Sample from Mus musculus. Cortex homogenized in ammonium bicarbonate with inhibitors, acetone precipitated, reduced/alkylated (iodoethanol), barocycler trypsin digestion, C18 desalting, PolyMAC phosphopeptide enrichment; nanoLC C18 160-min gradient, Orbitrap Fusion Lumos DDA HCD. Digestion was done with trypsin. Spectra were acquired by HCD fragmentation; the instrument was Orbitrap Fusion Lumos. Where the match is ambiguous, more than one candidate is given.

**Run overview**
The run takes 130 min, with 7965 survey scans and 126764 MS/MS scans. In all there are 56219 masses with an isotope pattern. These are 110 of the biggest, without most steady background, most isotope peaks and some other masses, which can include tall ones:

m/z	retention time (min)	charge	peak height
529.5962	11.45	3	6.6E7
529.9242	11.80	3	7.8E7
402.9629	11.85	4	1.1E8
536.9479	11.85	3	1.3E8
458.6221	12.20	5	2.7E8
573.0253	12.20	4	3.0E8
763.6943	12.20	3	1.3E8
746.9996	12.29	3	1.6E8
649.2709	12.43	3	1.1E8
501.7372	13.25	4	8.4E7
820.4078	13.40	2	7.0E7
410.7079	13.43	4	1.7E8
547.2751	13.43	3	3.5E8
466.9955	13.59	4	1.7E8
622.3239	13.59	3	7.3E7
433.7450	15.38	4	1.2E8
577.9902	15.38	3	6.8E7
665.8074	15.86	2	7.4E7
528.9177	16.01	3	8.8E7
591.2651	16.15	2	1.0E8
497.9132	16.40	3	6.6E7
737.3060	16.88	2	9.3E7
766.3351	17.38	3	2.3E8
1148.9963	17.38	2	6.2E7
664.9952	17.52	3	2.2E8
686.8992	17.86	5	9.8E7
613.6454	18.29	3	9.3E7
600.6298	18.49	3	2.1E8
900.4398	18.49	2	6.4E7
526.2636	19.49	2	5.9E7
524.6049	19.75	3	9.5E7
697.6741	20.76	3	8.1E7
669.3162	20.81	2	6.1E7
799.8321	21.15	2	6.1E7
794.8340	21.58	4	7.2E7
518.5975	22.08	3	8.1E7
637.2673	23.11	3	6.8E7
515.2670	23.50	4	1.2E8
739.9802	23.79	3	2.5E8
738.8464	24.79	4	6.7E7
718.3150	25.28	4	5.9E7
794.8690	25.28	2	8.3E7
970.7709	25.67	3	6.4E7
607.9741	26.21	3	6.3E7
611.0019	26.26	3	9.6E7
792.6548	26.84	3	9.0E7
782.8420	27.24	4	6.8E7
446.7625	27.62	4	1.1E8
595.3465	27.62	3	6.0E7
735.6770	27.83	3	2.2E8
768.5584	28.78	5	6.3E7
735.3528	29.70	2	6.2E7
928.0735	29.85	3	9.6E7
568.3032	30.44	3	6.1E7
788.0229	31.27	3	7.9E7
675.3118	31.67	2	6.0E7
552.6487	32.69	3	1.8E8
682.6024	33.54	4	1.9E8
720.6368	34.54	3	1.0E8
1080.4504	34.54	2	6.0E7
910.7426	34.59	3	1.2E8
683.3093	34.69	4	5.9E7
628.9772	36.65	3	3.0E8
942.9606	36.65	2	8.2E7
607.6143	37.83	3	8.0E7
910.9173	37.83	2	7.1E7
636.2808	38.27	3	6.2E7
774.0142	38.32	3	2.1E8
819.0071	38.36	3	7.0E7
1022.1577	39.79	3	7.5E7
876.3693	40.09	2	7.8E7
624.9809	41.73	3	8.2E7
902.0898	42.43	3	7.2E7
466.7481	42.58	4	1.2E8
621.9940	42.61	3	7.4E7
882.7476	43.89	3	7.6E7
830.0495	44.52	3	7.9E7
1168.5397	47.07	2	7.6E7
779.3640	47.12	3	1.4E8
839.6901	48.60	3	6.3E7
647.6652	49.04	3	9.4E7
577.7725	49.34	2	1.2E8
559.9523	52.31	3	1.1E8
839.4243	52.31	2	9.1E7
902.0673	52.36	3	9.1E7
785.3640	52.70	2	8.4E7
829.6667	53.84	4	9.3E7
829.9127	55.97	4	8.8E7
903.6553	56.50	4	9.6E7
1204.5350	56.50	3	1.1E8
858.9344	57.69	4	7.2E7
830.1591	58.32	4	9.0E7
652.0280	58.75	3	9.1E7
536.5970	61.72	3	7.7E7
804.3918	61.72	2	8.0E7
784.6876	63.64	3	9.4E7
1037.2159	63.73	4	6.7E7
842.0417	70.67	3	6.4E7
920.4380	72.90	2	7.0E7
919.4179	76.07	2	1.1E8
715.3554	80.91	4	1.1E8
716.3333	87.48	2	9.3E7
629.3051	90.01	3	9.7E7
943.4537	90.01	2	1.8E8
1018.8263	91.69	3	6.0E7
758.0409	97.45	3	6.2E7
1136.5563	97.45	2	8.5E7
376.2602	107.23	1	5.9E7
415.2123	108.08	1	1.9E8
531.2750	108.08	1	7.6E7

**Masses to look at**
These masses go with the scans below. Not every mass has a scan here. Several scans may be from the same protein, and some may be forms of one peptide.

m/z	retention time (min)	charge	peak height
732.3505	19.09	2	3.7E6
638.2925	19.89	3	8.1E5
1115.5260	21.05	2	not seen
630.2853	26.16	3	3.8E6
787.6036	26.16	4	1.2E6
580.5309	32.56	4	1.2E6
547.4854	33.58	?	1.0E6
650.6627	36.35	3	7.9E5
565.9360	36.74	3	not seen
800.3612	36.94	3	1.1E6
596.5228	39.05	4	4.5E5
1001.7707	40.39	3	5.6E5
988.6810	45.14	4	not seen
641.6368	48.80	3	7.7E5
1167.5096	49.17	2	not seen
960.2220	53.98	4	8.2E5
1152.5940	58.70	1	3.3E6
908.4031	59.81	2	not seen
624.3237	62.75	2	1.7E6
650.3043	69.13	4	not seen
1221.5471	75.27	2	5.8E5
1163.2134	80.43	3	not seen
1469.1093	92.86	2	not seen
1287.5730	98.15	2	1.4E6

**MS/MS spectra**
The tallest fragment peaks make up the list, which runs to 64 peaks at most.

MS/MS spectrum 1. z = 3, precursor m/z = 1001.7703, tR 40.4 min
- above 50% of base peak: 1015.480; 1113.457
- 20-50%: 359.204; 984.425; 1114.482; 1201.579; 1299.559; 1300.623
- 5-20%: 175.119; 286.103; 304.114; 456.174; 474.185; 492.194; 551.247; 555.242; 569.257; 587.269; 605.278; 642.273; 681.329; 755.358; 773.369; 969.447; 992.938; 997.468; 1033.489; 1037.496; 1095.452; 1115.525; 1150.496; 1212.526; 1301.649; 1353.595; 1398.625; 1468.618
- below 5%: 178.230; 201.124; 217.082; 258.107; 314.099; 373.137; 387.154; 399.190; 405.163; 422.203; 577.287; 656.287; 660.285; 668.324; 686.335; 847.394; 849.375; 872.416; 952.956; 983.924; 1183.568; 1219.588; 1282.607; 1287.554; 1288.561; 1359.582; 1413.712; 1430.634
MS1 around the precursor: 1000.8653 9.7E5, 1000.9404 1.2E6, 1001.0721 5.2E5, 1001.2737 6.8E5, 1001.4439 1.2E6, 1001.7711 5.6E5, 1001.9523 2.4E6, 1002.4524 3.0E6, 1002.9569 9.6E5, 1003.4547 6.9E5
Possible identities:
1) T[Phospho]PEGRASPALGSGHHDGSGDSLEMSSLDR (more likely than not)
2) TPEGRAS[Phospho]PALGSGHHDGSGDSLEMSSLDR (less likely)
Interpreted peaks, assuming the first: {"y1+": 175.119, "y5+": 577.287, "y11++": 605.278, "b7-H3PO4+": 681.329, "b20++": 983.924, "y9+": 1037.496, "b14-H3PO4+": 1300.623, "y13+": 1353.595, "b14+": 1398.625, "y14+": 1468.618}

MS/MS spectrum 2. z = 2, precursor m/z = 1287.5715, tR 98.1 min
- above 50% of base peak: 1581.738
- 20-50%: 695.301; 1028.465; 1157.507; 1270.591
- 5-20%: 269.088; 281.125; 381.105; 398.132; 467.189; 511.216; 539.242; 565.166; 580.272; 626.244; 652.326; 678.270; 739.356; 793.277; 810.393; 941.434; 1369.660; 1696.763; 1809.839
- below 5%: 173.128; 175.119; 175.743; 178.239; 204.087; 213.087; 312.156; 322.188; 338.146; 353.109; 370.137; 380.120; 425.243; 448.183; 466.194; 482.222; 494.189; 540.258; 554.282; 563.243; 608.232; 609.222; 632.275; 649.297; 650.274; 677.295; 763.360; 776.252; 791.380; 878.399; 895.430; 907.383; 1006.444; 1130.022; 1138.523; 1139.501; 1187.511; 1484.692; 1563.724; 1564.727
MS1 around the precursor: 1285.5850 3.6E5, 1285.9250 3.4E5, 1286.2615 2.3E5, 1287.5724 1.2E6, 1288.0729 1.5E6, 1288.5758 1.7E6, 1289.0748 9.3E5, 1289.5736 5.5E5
Possible identities:
1) SLPS[Phospho]NGELDPDVLESMASLGC[Carbamidomethyl]FR (almost certain)
Interpreted peaks: {"a2+": 173.128, "y1+": 175.119, "int. DP": 213.087, "int. PDV": 312.156, "y2+": 322.188, "int. PDVL": 425.243, "y3+": 482.222, "y4+": 539.242, "int. PDVLE": 554.282, "int. PS[Phospho]NGE": 565.166, "y5+": 652.326, "y6+": 739.356, "y14++": 791.380, "y7+": 810.393, "y8+": 941.434, "y9+": 1028.465, "y21-H3PO4++": 1138.523, "y10-H2O+": 1139.501, "y10+": 1157.507, "y21++": 1187.511, "y11+": 1270.591, "y12+": 1369.660, "y13+": 1484.692, "y14-H2O+": 1563.724, "y14-NH3+": 1564.727, "y14+": 1581.738, "y15+": 1696.763, "y16+": 1809.839}

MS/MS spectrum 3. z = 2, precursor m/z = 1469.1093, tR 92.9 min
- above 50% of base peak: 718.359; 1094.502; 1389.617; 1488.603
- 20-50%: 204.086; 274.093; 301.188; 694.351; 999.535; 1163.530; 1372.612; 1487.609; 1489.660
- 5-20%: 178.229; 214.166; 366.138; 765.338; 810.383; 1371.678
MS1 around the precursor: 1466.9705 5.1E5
Possible identities:
1) SSSFQDLYC[Carbamidomethyl]MMVPES[Phospho]PTSDYTEGPK as its M+1 isotope (highly likely)
Interpreted peaks: {"y3+": 301.188, "y6+": 694.351, "b7+": 765.338, "y15-H3PO4++": 810.383, "y10+": 1094.502, "y11-H3PO4+": 1163.530, "y13-H3PO4+": 1389.617, "y13+": 1487.609, "y13+ M+1": 1488.603}

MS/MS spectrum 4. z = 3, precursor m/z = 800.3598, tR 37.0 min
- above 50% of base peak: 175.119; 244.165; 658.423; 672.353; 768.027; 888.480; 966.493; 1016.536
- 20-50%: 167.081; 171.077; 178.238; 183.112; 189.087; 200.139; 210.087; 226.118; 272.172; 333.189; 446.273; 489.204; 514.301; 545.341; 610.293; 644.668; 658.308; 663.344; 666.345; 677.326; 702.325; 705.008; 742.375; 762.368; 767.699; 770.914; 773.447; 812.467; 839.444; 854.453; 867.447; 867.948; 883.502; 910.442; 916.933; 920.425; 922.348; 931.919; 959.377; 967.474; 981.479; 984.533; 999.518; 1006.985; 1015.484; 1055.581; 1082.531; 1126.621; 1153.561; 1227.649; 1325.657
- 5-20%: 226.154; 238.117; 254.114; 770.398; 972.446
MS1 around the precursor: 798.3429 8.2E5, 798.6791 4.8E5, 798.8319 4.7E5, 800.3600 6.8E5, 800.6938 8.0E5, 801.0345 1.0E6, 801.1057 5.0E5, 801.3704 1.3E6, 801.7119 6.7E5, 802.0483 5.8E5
Possible identities:
1) TST[Phospho]PTGHGAS[Phospho]PTKQDDLVISAR (highly likely)
2) TS[Phospho]TPTGHGAS[Phospho]PTKQDDLVISAR (less likely)
Interpreted peaks, assuming the first: {"b2-H2O+": 171.077, "y1+": 175.119, "b2+": 189.087, "y3+": 333.189, "y4+": 446.273, "y5+": 545.341, "y6+": 658.423, "y19+++": 677.326, "parent-H3PO4+++": 767.699, "parent-H3PO4+++ M+1": 768.027, "y7+": 773.447, "y17-H3PO4++": 867.447, "y17-H3PO4++ M+1": 867.948, "y8+": 888.480, "y19-H3PO4++": 966.493, "y9-NH3+": 999.518, "y19-NH3++": 1006.985, "y19++": 1015.484, "y9+": 1016.536, "y10-H2O+": 1126.621}

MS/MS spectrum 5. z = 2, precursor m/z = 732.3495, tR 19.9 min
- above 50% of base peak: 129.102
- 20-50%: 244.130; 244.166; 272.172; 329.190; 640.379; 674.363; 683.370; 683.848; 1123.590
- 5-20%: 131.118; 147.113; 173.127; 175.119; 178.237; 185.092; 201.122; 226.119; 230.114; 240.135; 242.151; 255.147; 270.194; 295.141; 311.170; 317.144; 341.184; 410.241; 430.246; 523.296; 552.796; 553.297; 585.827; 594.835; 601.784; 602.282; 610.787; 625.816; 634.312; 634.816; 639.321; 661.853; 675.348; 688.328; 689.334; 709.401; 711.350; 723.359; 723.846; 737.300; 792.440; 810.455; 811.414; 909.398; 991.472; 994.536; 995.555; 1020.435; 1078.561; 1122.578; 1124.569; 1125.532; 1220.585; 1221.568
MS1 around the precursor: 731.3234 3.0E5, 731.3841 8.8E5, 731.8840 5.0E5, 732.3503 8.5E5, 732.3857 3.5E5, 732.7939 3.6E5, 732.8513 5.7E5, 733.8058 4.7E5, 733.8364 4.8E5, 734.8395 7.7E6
Possible identities:
1) KDPSQTS[Phospho]PLGTPR (highly likely)
Interpreted peaks: {"y1+": 175.119, "b2-H2O+": 226.119, "b2+": 244.130, "y2-NH3+": 255.147, "y2+": 272.172, "int. SQT": 317.144, "b3+": 341.184, "y4+": 430.246, "y11-H2O++": 601.784, "y11-NH3++": 602.282, "y11++": 610.787, "y6+": 640.379, "y7-H3PO4+": 709.401, "y8-H3PO4+": 810.455}

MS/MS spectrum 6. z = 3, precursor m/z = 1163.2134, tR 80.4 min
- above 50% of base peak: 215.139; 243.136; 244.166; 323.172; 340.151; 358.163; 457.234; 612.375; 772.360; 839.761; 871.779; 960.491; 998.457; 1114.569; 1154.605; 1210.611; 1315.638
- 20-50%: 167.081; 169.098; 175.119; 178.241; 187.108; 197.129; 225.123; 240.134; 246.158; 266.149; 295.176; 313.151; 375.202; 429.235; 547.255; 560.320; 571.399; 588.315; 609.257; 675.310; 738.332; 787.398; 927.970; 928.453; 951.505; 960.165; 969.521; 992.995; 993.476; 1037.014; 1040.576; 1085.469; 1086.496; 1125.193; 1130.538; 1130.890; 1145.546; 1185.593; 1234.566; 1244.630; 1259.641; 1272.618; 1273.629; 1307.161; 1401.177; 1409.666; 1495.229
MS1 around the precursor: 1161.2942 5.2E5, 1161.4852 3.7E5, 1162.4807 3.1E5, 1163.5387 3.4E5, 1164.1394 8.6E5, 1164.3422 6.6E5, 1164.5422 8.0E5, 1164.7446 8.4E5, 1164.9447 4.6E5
Possible identities:
1) SVSGASTGLSSSPLSSPRSPVFSFS[Phospho]PEPGAGDEAR (about even)
2) SVSGASTGLSSSPLSSPRS[Phospho]PVFSFSPEPGAGDEAR (less likely)
3) SVSGASTGLSSSPLSSPRSPVFS[Phospho]FSPEPGAGDEAR (less likely)
Interpreted peaks, assuming the first: {"b2-H2O+": 169.098, "y1+": 175.119, "b2+": 187.108, "y2+": 246.158, "b4-H2O+": 313.151, "y3+": 375.202, "y5+": 547.255, "y7+": 675.310, "y8+": 772.360, "y19-H3PO4++": 992.995, "y10+": 998.457, "y20++": 1085.469, "parent-H3PO4+++": 1130.538, "y26-H3PO4++": 1315.638}

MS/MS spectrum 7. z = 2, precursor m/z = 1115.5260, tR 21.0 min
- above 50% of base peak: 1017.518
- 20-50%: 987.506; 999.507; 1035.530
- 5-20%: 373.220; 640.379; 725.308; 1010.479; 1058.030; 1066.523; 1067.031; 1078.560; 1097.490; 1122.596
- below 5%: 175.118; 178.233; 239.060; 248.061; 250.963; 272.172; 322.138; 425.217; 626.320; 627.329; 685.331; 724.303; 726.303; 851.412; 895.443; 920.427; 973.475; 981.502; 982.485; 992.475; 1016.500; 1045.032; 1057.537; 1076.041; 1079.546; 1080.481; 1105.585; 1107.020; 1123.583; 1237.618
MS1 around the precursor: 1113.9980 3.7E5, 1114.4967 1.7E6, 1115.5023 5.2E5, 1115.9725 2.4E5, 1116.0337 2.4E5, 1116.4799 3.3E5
Compared with scan 5, the neutral mass is about 766.35 Da heavier. Shared peaks include that scan's y1+, y2+ and y6+. Moved by the same mass: that scan's b2+ to 1010.479 (b9+ here).
Possible identities:
1) TGYETSKKDPSQTS[Phospho]PLGTPR (about even)
2) TGYETSKKDPS[Phospho]QTSPLGTPR (less likely)
3) TGYETSKKDPSQT[Phospho]SPLGTPR (less likely)
Interpreted peaks, assuming the first: {"y1+": 175.118, "y2+": 272.172, "b3+": 322.138, "y3+": 373.220, "y6+": 640.379, "b8+": 895.443, "b17-H2O++": 920.427, "a9+": 982.485, "y18-H3PO4++": 987.506, "b9-H2O+": 992.475, "b9+": 1010.479, "parent-H3PO4++": 1066.523, "parent-H3PO4++ M+1": 1067.031, "parent-NH3++": 1107.020, "y11-H3PO4+": 1122.596, "y12-H3PO4+": 1237.618}

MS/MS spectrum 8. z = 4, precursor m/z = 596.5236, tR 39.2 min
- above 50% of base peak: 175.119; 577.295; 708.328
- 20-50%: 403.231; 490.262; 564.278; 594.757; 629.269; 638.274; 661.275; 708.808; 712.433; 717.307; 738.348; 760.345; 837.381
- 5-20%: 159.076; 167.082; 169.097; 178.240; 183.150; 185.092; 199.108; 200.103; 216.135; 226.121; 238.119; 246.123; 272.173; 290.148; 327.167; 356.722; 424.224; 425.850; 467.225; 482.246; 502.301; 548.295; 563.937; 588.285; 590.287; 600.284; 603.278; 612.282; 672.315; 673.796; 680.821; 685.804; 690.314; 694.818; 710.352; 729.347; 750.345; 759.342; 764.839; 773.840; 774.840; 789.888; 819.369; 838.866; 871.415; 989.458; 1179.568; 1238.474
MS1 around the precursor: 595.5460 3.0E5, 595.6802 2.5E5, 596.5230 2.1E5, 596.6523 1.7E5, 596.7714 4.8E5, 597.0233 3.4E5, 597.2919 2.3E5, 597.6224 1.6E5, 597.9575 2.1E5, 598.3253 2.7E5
Possible identities:
1) ASPALGSGHHDGSGDSLEMSSLDR (highly likely)
Interpreted peaks: {"b2+": 159.076, "int. SP-H2O": 167.082, "int. PA": 169.097, "y1+": 175.119, "int. SP": 185.092, "b3-H2O+": 238.119, "y2+": 290.148, "b4+": 327.167, "y3+": 403.231, "y8-NH3++": 467.225, "y4+": 490.262, "y5+": 577.295, "b15++": 673.796, "y6-H2O+": 690.314, "y6+": 708.328, "b16++": 717.307, "b17-H2O++": 764.839, "b17++": 773.840, "y7-H2O+": 819.369, "y7+": 837.381}

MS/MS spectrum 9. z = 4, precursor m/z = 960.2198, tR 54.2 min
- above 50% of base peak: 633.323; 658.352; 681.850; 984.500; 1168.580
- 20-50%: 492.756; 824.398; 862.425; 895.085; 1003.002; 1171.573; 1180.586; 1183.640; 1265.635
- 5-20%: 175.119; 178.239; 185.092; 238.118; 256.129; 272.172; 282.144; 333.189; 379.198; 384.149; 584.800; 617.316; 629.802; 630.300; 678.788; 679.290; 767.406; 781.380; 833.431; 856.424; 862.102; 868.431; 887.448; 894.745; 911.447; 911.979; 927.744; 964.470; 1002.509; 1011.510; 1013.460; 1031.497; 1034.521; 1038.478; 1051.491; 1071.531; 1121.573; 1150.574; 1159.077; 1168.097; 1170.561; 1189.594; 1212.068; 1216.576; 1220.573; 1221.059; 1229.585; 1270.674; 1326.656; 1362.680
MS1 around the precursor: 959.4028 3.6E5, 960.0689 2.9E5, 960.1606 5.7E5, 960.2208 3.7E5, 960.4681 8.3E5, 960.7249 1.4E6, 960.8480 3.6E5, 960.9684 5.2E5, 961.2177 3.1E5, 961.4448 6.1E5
Possible identities:
1) SSGGTPLHSPLHTPRAS[Phospho]PTGTPGTTPPPSPGGGVGGAAWR (about even)
2) SSGGTPLHSPLHT[Phospho]PRASPTGTPGTTPPPSPGGGVGGAAWR (less likely)
Interpreted peaks, assuming the first: {"y1+": 175.119, "int. SP": 185.092, "int. GTP-H2O": 238.118, "int. GTP": 256.129, "int. PPS": 282.144, "int. PPPS": 379.198, "y11++": 492.756, "y13++": 584.800, "y6+": 617.316, "y14++": 633.323, "y15++": 681.850, "b9+": 824.398, "b17-H3PO4++": 833.431, "y10+": 887.448, "y11+": 984.500, "b21-H3PO4++": 1011.510, "b11+": 1034.521, "b21-H2O++": 1051.491, "y12+": 1071.531, "y13-H2O+": 1150.574, "y13+": 1168.580, "b12+": 1171.573, "b25-H3PO4++": 1189.594, "b25-H2O++": 1229.585, "y14+": 1265.635, "y15+": 1362.680}

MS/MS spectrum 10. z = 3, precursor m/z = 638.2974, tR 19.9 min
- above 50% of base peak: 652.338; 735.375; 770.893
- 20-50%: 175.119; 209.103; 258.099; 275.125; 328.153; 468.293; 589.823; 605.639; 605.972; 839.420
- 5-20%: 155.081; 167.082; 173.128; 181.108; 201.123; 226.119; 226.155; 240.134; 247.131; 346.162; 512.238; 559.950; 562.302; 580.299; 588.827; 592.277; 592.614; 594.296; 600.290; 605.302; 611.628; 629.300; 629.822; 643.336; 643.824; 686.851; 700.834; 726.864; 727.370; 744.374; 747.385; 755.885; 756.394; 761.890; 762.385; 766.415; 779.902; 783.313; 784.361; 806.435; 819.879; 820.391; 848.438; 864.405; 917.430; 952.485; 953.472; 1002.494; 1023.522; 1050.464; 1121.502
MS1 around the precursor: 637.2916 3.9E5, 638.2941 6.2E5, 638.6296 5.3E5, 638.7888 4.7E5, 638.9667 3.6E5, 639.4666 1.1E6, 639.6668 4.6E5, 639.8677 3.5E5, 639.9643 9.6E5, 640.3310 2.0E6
Possible identities:
1) HHAPS[Phospho]PPRPEHASWAR (almost certain)
Interpreted peaks: {"y1+": 175.119, "int. HA-CO": 181.108, "int. HA": 209.103, "a2+": 247.131, "b2+": 275.125, "b3-H2O+": 328.153, "b3+": 346.162, "b5-H3PO4+": 512.238, "parent-H3PO4+++": 605.639, "parent-H3PO4+++ M+1": 605.972, "y11-H2O++": 643.336, "y11-NH3++": 643.824, "y11++": 652.338, "y12-H3PO4++": 686.851, "y6+": 727.370, "y13-H3PO4++": 735.375, "y14-H3PO4++": 770.893, "y13++": 784.361, "y14++": 819.879, "y15-H3PO4++": 839.420}

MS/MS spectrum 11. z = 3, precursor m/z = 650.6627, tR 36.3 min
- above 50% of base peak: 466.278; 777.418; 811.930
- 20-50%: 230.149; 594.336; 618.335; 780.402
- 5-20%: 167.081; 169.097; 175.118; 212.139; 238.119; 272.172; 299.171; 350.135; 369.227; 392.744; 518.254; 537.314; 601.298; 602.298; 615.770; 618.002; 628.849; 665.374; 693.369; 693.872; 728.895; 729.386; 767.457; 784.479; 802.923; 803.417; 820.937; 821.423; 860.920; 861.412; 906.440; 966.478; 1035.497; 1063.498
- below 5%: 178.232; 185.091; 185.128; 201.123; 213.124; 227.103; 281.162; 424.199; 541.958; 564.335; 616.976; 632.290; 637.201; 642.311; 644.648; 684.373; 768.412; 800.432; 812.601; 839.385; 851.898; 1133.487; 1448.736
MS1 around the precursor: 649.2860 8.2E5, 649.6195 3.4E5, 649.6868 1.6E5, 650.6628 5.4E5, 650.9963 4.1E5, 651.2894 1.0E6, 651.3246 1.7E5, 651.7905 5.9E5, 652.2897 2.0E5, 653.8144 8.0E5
Possible identities:
1) TKS[Phospho]PAEEELTPSAVVRR (almost certain)
Interpreted peaks: {"int. PS-H2O": 167.081, "int. PA": 169.097, "y1+": 175.118, "int. PS": 185.091, "b2-H2O+": 212.139, "b2-NH3+": 213.124, "b2+": 230.149, "b3-H3PO4+": 299.171, "y7++": 392.744, "y10++": 564.335, "y16+++": 616.976, "parent-H3PO4+++": 618.002, "parent-H3PO4+++ M+1": 618.335, "y11++": 628.849, "b11++": 632.290, "parent-H2O+++": 644.648, "y12-H2O++": 684.373, "y12++": 693.369, "y12++ M+1": 693.872, "y13++": 728.895, "y7-NH3+": 767.457, "y14-H2O++": 768.412, "y14++": 777.418, "y7+": 784.479, "y15-H3PO4++": 811.930, "y15-H2O++": 851.898, "y15++": 860.920}

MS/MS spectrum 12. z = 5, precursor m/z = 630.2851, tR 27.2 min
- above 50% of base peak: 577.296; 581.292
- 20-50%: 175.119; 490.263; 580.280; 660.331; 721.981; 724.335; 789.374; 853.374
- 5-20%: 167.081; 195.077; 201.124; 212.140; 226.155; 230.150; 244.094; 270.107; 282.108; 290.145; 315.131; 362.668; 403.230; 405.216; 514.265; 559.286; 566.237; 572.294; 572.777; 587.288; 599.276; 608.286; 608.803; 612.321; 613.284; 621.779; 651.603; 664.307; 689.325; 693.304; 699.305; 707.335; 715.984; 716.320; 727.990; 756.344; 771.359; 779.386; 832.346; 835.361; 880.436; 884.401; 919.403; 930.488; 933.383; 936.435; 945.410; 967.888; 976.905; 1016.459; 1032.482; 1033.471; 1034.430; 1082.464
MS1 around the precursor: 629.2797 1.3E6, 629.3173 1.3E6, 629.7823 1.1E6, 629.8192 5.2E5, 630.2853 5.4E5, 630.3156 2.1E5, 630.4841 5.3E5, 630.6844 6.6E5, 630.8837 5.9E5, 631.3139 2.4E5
Compared with scan 8, the neutral mass is about 764.32 Da heavier. The peaks in common include that scan's y1+, y2+, y3+, y4+ and y5+.
Possible identities:
1) KTPEGRAS[Phospho]PALGSGHHDGSGDSLEM[Oxidation]SSLDR (more likely than not)
2) KT[Phospho]PEGRASPALGSGHHDGSGDSLEM[Oxidation]SSLDR (less likely)
Interpreted peaks, assuming the first: {"y1+": 175.119, "b2-H2O+": 212.140, "b2+": 230.150, "y2+": 290.145, "y6++": 362.668, "y3+": 403.230, "b8-H3PO4++": 405.216, "y4+": 490.263, "y5-H2O+": 559.286, "y5+": 577.296, "y11++": 613.284, "y6-CH4SO+": 660.331, "y6+": 724.335, "b22+++": 727.990, "y7-CH4SO+": 789.374, "y7-H2O+": 835.361, "y7+": 853.374, "b22-H2O++": 1082.464}

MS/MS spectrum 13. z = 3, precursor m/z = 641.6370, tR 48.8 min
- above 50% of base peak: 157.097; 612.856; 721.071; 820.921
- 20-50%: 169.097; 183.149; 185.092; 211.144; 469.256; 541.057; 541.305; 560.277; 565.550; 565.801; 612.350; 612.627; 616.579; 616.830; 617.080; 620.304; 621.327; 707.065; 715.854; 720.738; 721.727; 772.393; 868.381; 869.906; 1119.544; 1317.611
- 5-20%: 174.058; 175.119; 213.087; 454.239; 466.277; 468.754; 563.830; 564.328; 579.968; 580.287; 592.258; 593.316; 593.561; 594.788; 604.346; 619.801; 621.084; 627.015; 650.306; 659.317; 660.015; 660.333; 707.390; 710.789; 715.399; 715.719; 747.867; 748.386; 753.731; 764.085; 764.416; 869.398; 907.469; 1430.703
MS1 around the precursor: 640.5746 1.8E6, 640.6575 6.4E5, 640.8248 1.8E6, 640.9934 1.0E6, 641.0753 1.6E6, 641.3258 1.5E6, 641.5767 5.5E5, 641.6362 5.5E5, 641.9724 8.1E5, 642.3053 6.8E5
Possible identities:
1) SPPLLES[Phospho]PDASRESMVK (highly likely)
Interpreted peaks: {"a2+": 157.097, "b2+": 185.092, "y8++": 454.239, "y10++": 560.277, "y11-H3PO4++": 594.788, "y16+++": 612.627, "y13-H3PO4++": 715.854, "y14-H3PO4++": 772.393, "y15-H3PO4++": 820.921, "y15++": 869.906, "y8+": 907.469, "y10+": 1119.544, "y12-H3PO4+": 1317.611, "y13-H3PO4+": 1430.703}

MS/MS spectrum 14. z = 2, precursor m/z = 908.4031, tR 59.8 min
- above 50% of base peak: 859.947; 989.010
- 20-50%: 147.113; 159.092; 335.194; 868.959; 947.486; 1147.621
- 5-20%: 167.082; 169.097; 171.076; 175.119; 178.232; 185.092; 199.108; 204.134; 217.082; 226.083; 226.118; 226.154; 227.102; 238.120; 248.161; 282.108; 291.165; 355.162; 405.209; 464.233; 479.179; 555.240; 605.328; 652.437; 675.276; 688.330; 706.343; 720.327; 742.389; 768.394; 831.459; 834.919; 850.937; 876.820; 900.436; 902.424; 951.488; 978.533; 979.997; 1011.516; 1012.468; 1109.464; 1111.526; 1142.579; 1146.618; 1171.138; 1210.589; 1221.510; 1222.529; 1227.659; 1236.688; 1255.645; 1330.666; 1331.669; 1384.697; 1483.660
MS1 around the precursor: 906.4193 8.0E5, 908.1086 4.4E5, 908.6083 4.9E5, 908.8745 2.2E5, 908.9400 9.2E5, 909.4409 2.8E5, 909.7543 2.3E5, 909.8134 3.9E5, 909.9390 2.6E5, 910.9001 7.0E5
Possible identities:
1) NSWDS[Phospho]PAFSNDVIRK (more likely than not)
2) NS[Phospho]WDSPAFSNDVIRK (less likely)
Interpreted peaks, assuming the first: {"y1+": 147.113, "imm. W": 159.092, "y7+": 831.459, "y8+": 978.533, "y10+": 1146.618, "y10+ M+1": 1147.621, "y12-H3PO4+": 1330.666, "y12-H3PO4+ M+1": 1331.669}

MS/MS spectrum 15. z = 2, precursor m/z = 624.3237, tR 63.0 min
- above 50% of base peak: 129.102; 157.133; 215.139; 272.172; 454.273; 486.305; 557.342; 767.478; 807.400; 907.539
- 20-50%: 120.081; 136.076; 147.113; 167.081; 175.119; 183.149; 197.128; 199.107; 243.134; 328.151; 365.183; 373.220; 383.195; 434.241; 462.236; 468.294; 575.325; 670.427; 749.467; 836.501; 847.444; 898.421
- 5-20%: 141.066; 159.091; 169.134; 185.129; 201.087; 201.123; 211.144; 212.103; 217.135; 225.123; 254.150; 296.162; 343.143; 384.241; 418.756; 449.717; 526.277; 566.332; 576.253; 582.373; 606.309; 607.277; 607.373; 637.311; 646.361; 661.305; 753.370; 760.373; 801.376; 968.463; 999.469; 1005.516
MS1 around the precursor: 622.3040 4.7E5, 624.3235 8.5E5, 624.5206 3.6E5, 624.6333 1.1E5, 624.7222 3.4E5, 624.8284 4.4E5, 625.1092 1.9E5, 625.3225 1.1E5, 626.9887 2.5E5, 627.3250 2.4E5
Possible identities:
1) ELAS[Phospho]PLALTPR (almost certain)
Interpreted peaks: {"int. LA-CO": 157.133, "y1+": 175.119, "int. PL-CO": 183.149, "int. LA": 185.129, "int. TP": 199.107, "int. PL": 211.144, "a2+": 215.139, "b2-H2O+": 225.123, "b2+": 243.134, "y2+": 272.172, "b3-H2O+": 296.162, "y3+": 373.220, "b4-H3PO4+": 383.195, "y7++": 384.241, "y8-H3PO4++": 418.756, "y9-H3PO4++": 454.273, "y4-H2O+": 468.294, "y4+": 486.305, "y5+": 557.342, "y6+": 670.427, "y7-H2O+": 749.467, "y7+": 767.478, "y8-H3PO4+": 836.501, "y9-H3PO4+": 907.539, "y9+": 1005.516}

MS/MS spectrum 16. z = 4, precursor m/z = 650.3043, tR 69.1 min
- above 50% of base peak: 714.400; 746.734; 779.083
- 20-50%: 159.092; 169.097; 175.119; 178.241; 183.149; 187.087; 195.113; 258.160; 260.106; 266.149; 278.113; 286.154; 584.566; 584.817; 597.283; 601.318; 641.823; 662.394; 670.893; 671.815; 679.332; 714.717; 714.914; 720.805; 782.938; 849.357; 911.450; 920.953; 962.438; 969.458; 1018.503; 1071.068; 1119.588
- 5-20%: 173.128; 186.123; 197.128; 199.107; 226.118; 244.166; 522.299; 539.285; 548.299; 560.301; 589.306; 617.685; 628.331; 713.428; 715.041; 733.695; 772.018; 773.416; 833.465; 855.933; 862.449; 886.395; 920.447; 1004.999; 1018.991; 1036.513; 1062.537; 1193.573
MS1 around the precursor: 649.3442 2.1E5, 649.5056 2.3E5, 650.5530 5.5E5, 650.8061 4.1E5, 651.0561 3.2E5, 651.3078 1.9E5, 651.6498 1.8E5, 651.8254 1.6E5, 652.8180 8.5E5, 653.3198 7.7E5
Possible identities:
1) MQVPTAEEMSSLTPESS[Phospho]PELAKR (less likely)
2) MQVPTAEEMSSLTPES[Phospho]SPELAKR (less likely)
Interpreted peaks, assuming the first: {"y1+": 175.119, "b2+": 260.106, "y10-H3PO4++": 548.299, "y10++": 597.283, "y6+": 713.428, "b8+": 886.395, "y10+": 1193.573}

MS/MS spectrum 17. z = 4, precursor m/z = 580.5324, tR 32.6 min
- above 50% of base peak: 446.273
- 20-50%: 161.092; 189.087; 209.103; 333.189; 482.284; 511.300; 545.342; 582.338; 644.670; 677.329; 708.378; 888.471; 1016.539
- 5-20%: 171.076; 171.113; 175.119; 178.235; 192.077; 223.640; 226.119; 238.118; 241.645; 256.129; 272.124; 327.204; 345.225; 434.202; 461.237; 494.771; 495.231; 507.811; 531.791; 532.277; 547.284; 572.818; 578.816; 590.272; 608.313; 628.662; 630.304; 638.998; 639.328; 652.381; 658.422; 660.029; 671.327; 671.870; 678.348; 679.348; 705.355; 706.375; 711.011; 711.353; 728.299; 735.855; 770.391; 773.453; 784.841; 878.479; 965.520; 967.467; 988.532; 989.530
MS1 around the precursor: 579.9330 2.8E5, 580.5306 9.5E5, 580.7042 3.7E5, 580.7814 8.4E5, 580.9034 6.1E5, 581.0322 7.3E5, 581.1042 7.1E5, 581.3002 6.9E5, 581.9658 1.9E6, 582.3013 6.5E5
Against scan 4, this peptide measures about 79.96 Da lighter. Shared peaks include scan 4's y3+, y4+, y5+, y6+, y7+, y8+, y9+ and y19+++.
Possible identities:
1) TSTPTGHGAS[Phospho]PTKQDDLVISAR (highly likely)
2) TST[Phospho]PTGHGASPTKQDDLVISAR (less likely)
Interpreted peaks, assuming the first: {"a2+": 161.092, "b2-H2O+": 171.076, "y1+": 175.119, "b2+": 189.087, "y4++": 223.640, "int. PTG-H2O": 238.118, "int. PTG": 256.129, "b3-H2O+": 272.124, "int. PTK": 327.204, "y3+": 333.189, "y4+": 446.273, "y5+": 545.342, "y10++": 572.818, "y6+": 658.422, "y12++": 671.870, "y19+++": 677.329, "y13-H3PO4++": 706.375, "y20+++": 711.011, "y7+": 773.453, "y8+": 888.471, "y9+": 1016.539}

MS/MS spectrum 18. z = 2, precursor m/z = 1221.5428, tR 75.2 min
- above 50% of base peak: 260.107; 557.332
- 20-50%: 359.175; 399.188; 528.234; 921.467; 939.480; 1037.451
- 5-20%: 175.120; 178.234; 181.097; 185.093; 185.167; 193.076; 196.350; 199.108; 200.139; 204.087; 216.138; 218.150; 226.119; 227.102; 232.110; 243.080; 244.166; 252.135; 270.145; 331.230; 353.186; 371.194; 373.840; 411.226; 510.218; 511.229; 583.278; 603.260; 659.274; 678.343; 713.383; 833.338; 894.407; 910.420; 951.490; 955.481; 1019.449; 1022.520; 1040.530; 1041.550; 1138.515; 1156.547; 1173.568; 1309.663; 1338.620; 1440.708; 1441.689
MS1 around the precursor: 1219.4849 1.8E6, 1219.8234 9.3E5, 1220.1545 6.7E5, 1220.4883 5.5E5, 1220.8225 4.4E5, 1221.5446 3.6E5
Possible identities:
1) MQVPTAEEMSSLTPESS[Phospho]PELAK (more likely than not)
2) MQVPTAEEMSSLTPES[Phospho]SPELAK (less likely)
Interpreted peaks, assuming the first: {"int. PT-H2O": 181.097, "int. PT": 199.108, "y2-H2O+": 200.139, "y2+": 218.150, "int. PE": 227.102, "a2+": 232.110, "b2-NH3+": 243.080, "int. PTA-H2O": 252.135, "b2+": 260.107, "int. PTA": 270.145, "y3+": 331.230, "b3+": 359.175, "int. PTAE": 399.188, "int. PELA": 411.226, "int. PTAEE": 528.234, "y5+": 557.332, "int. PTAEEM": 659.274, "y7-H3PO4+": 713.383, "y9-H3PO4+": 939.480, "y9-H2O+": 1019.449, "y9+": 1037.451, "y10-H3PO4+": 1040.530, "y10+": 1138.515, "y12+": 1338.620}

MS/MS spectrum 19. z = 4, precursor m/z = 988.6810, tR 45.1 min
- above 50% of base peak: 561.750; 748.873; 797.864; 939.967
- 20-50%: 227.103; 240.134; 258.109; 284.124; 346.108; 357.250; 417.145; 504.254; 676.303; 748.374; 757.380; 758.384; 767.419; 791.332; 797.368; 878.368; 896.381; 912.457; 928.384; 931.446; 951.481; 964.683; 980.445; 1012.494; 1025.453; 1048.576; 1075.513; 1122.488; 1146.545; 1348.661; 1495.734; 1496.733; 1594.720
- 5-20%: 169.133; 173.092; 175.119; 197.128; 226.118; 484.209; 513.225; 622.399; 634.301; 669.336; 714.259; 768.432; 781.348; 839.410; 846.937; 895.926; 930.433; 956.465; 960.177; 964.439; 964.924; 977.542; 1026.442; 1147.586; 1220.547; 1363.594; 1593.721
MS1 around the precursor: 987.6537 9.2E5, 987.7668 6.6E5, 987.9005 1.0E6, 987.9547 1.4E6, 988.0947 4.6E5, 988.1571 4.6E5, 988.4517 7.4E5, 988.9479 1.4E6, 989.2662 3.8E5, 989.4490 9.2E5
Possible identities:
1) VPGGGEHPAQPNGWQY[Phospho]SSPSRPGSTAFPPHDGDSGGQR (about even)
2) VPGGGEHPAQPNGWQYSS[Phospho]PSRPGSTAFPPHDGDSGGQR (less likely)
3) VPGGGEHPAQPNGWQYS[Phospho]SPSRPGSTAFPPHDGDSGGQR (less likely)
4) VPGGGEHPAQPNGWQYSSPS[Phospho]RPGSTAFPPHDGDSGGQR (less likely)
Interpreted peaks, assuming the first: {"a2+": 169.133, "y1+": 175.119, "b2+": 197.128, "y5+": 504.254, "y10++": 513.225, "y11++": 561.750, "b7+": 634.301, "y7+": 676.303, "y8+": 791.332, "b16++": 878.368, "y9+": 928.384, "b10+": 930.433, "y10+": 1025.453, "y11+": 1122.488}

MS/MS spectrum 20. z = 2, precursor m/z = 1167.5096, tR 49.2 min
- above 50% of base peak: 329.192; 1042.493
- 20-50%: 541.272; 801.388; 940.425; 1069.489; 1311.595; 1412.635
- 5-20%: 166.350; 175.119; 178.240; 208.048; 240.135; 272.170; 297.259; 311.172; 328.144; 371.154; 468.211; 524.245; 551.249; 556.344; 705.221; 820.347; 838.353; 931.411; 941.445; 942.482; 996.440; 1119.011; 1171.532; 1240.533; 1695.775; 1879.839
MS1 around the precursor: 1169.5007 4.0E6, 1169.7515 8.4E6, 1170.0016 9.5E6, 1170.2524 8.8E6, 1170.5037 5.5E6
Possible identities:
1) ANGLPSGPETAS[Phospho]EPGSPYPDGPR as its M+1 isotope (highly likely)
Interpreted peaks: {"y1+": 175.119, "y2+": 272.170, "y3+": 329.192, "int. SGPE": 371.154, "int. PSGPE": 468.211, "y5-NH3+": 524.245, "y5+": 541.272, "y7+": 801.388, "y19-H3PO4++": 940.425, "y10+": 1042.493, "y11+": 1171.532, "y13-H3PO4+": 1311.595, "y14-H3PO4+": 1412.635, "y17-H3PO4+": 1695.775, "y19-H3PO4+": 1879.839}

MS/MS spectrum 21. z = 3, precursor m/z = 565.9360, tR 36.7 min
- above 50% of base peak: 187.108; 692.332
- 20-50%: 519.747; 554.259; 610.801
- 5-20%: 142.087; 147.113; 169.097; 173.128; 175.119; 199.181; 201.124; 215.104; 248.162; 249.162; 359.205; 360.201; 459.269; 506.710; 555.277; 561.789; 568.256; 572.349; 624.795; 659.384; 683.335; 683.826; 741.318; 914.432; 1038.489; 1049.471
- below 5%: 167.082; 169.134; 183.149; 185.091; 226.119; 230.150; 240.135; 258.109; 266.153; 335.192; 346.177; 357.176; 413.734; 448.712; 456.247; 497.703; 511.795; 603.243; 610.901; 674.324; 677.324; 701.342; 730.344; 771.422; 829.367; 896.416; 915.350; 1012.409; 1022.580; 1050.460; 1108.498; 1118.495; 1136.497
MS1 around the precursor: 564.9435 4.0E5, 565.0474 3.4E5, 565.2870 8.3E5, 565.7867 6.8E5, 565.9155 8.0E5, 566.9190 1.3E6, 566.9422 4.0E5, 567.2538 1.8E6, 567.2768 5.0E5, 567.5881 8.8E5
Possible identities:
1) VTSSVPLPSGGTSS[Phospho]PSR (more likely than not)
2) VTSSVPLPSGGTS[Phospho]SPSR (less likely)
3) VTSSVPLPSGGT[Phospho]SSPSR (less likely)
Interpreted peaks, assuming the first: {"a2+": 173.128, "y1+": 175.119, "b2+": 201.124, "b4-H2O+": 357.176, "y3+": 359.205, "b5-H2O+": 456.247, "y10-H2O++": 497.703, "y10++": 506.710, "y8-H3PO4+": 730.344, "y10-H3PO4+": 914.432, "y9+": 915.350, "y10+": 1012.409}

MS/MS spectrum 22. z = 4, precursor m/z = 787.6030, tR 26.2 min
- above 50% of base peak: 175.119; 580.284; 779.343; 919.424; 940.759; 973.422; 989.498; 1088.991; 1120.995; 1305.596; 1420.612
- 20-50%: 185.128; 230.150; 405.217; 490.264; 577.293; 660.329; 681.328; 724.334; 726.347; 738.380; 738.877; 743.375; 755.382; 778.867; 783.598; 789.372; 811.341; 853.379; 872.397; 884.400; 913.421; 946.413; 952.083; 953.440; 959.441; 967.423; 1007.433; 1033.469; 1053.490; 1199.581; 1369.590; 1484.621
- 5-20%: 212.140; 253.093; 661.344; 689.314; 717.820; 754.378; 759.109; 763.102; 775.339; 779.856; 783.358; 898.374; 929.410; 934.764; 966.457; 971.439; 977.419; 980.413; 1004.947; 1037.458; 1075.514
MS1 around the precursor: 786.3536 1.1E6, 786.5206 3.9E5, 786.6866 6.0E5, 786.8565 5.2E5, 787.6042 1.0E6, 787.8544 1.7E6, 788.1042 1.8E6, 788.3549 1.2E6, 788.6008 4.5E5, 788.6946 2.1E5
Relative to scan 8, this peptide measures about 764.32 Da heavier. The peaks in common include that scan's y1+, y4+ and y5+.
Possible identities:
1) KTPEGRAS[Phospho]PALGSGHHDGSGDSLEM[Oxidation]SSLDR (more likely than not)
2) KT[Phospho]PEGRASPALGSGHHDGSGDSLEM[Oxidation]SSLDR (less likely)
Interpreted peaks, assuming the first: {"y1+": 175.119, "b2-H2O+": 212.140, "b2+": 230.150, "b8-H3PO4++": 405.217, "y4+": 490.264, "y5+": 577.293, "y6-CH4SO+": 660.329, "y6+": 724.334, "parent-H3PO4++++": 763.102, "y15-CH4SO++": 779.343, "parent-NH3++++": 783.358, "y7-CH4SO+": 789.372, "y15++": 811.341, "y7+": 853.379, "y8+": 966.457, "y28+++": 973.422, "y19++": 980.413, "y9-CH4SO+": 989.498, "y9+": 1053.490, "b10+": 1075.514, "y22-CH4SO++": 1088.991, "y22++": 1120.995, "y13-CH4SO+": 1305.596, "y13+": 1369.590, "b28-H2O++": 1420.612, "y14+": 1484.621}

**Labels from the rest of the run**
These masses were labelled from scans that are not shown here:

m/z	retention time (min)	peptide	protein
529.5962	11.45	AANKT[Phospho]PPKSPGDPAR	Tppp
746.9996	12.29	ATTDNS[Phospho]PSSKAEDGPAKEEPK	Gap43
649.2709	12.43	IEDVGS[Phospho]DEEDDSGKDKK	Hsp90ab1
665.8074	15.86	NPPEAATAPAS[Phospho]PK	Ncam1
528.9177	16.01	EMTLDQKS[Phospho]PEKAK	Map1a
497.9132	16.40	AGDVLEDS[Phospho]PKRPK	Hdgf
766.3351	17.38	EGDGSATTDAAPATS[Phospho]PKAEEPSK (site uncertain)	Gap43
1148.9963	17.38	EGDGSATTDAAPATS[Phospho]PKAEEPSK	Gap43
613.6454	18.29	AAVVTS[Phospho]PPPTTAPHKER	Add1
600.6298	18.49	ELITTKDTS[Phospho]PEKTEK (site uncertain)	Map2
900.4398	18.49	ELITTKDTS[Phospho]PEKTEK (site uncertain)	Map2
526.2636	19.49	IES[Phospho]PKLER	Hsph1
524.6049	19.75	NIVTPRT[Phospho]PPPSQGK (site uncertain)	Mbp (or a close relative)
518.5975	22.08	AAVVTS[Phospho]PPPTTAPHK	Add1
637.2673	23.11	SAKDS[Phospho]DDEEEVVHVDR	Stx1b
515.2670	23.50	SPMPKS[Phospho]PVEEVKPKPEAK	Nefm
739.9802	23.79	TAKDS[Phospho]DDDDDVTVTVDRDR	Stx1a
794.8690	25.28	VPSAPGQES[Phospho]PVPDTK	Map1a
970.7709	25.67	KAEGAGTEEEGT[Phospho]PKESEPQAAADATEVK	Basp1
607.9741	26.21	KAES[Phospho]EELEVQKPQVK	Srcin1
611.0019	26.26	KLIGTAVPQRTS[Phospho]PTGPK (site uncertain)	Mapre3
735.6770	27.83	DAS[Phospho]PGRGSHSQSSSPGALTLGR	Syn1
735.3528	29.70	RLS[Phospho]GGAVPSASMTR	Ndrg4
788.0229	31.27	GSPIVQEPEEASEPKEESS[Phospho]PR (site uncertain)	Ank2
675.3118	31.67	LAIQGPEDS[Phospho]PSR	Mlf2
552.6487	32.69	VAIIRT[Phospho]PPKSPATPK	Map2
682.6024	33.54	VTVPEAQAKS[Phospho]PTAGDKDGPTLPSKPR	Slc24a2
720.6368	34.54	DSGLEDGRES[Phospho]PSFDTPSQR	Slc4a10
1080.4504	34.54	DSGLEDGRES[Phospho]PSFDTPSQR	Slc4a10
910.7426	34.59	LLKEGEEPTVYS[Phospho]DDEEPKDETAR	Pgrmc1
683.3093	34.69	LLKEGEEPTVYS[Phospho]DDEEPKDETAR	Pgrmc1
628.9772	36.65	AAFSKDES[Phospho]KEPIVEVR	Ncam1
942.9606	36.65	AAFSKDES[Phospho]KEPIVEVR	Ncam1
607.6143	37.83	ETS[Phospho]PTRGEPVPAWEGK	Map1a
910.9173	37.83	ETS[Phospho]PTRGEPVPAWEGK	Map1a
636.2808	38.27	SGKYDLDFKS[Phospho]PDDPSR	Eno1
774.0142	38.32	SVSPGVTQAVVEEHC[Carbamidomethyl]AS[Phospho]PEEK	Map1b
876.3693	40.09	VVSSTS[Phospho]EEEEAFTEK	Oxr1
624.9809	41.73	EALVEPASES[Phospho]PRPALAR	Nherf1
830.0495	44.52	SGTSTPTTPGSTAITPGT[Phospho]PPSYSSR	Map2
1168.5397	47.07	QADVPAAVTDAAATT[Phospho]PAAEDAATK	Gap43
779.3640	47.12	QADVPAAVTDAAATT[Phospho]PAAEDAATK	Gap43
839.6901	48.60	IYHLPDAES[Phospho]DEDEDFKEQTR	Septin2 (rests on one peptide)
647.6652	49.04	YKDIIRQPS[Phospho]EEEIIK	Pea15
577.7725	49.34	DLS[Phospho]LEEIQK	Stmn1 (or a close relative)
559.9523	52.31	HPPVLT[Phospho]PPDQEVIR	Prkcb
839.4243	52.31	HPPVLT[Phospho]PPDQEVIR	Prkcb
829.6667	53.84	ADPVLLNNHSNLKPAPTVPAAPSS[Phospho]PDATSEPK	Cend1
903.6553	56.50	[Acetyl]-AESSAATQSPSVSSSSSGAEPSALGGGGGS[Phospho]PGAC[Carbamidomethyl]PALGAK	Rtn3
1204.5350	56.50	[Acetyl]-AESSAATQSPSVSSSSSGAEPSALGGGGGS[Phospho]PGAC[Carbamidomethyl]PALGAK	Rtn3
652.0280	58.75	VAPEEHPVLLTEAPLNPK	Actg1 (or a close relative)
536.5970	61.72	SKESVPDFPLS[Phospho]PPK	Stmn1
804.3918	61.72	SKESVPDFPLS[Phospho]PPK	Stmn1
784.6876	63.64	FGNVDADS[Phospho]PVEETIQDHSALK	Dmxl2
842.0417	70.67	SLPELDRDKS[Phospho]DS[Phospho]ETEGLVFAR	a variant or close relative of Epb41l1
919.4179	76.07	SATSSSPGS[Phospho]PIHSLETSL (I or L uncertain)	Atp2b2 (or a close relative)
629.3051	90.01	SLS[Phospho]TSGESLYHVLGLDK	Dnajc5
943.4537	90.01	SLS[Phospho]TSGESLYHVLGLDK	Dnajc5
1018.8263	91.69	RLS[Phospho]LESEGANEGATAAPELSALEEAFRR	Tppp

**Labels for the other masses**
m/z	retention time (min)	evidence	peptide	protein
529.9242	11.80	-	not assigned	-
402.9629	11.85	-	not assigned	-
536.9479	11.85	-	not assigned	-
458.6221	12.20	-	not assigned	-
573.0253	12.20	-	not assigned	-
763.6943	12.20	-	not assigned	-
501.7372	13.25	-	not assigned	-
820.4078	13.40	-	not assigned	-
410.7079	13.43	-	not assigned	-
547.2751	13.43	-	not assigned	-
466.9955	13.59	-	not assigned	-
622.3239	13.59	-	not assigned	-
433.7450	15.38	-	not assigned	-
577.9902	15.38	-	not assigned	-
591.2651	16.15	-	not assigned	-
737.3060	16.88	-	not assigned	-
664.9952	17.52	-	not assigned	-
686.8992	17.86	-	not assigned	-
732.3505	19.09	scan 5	KDPSQTS[Phospho]PLGTPR	Plekha6
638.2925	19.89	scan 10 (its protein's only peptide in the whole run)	HHAPS[Phospho]PPRPEHASWAR	Fhip1b (rests on one peptide)
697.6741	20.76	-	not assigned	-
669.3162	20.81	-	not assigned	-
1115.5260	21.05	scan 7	TGYETSKKDPSQTS[Phospho]PLGTPR (site uncertain)	Plekha6
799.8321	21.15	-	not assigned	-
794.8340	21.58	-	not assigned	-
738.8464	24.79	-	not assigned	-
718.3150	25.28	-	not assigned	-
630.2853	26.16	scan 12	KTPEGRAS[Phospho]PALGSGHHDGSGDSLEM[Oxidation]SSLDR (uncertain)	Tomm70, if the peptide is right
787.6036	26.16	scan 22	KTPEGRAS[Phospho]PALGSGHHDGSGDSLEM[Oxidation]SSLDR (site uncertain)	Tomm70
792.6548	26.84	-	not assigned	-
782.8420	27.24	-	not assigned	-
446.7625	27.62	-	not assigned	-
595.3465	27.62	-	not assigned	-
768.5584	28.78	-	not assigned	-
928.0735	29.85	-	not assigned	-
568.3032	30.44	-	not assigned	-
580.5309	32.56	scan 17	TSTPTGHGAS[Phospho]PTKQDDLVISAR (site uncertain)	Dagla
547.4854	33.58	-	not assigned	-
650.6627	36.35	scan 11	TKS[Phospho]PAEEELTPSAVVRR	Plekha6
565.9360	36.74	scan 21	VTSSVPLPSGGTSS[Phospho]PSR (site uncertain)	Snx17
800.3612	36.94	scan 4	TST[Phospho]PTGHGAS[Phospho]PTKQDDLVISAR (site uncertain)	Dagla
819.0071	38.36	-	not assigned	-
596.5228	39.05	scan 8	ASPALGSGHHDGSGDSLEMSSLDR	Tomm70
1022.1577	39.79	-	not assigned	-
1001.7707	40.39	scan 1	T[Phospho]PEGRASPALGSGHHDGSGDSLEMSSLDR (site uncertain)	Tomm70
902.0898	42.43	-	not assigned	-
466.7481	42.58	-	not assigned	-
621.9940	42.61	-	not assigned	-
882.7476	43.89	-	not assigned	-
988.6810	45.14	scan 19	VPGGGEHPAQPNGWQY[Phospho]SSPSRPGSTAFPPHDGDSGGQR (only a guess)	Plekha6, if the peptide is right
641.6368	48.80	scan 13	SPPLLES[Phospho]PDASRESMVK	Snx17
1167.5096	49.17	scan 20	ANGLPSGPETAS[Phospho]EPGSPYPDGPR as its M+1 isotope	Plekha6
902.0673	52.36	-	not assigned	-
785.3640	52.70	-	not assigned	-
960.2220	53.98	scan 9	SSGGTPLHSPLHTPRAS[Phospho]PTGTPGTTPPPSPGGGVGGAAWR (site uncertain)	Brsk1
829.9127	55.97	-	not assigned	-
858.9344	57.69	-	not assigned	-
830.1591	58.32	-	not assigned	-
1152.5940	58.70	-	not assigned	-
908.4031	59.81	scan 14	NSWDS[Phospho]PAFSNDVIRK (site uncertain)	Iqsec1
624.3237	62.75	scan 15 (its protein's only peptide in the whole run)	ELAS[Phospho]PLALTPR	Nup210 (rests on one peptide)
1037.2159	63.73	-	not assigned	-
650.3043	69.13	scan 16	MQVPTAEEMSSLTPESS[Phospho]PELAKR (only a guess)	Brsk1, if the peptide is right
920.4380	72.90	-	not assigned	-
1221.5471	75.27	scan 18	MQVPTAEEMSSLTPESS[Phospho]PELAK (site uncertain)	Brsk1
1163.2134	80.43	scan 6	SVSGASTGLSSSPLSSPRSPVFSFS[Phospho]PEPGAGDEAR (only a guess)	Brsk1, if the peptide is right
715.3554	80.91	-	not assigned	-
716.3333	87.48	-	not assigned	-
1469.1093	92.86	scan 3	SSSFQDLYC[Carbamidomethyl]MMVPES[Phospho]PTSDYTEGPK as its M+1 isotope	Dagla
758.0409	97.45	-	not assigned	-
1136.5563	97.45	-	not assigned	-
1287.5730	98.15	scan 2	SLPS[Phospho]NGELDPDVLESMASLGC[Carbamidomethyl]FR	Brsk1
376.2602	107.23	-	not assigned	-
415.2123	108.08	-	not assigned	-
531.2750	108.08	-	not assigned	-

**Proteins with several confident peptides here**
- Scans 1, 8 and 22: 3 peptides of Mitochondrial import receptor subunit TOM70 (Tomm70, Q9CZW5). These scans cover residues 87-116 of its 611 residues. Scan 12 may belong here too.
- Scans 2, 9 and 18: 3 peptides of Serine/threonine-protein kinase BRSK1 (Brsk1, Q5RJI5). These scans cover residues 308-330, 511-550 and 571-592 of its 778 residues. Scans 6 and 16 may belong here too.
- Scans 3, 4 and 17: 2 peptides of Diacylglycerol lipase-alpha (Dagla, Q6WQJ1). These scans cover residues 929-953 and 1023-1044 of its 1044 residues.
- Scans 5, 7, 11 and 20: 4 peptides of Pleckstrin homology domain-containing family A member 6 (Plekha6, Q7TQG1). These scans cover residues 236-258, 851-870 and 899-915 of its 1173 residues. Scan 19 may belong here too.
- Scans 13 and 21: 2 peptides of Sorting nexin-17 (Snx17, Q8BVL3). These scans cover residues 323-339 and 415-431 of its 470 residues.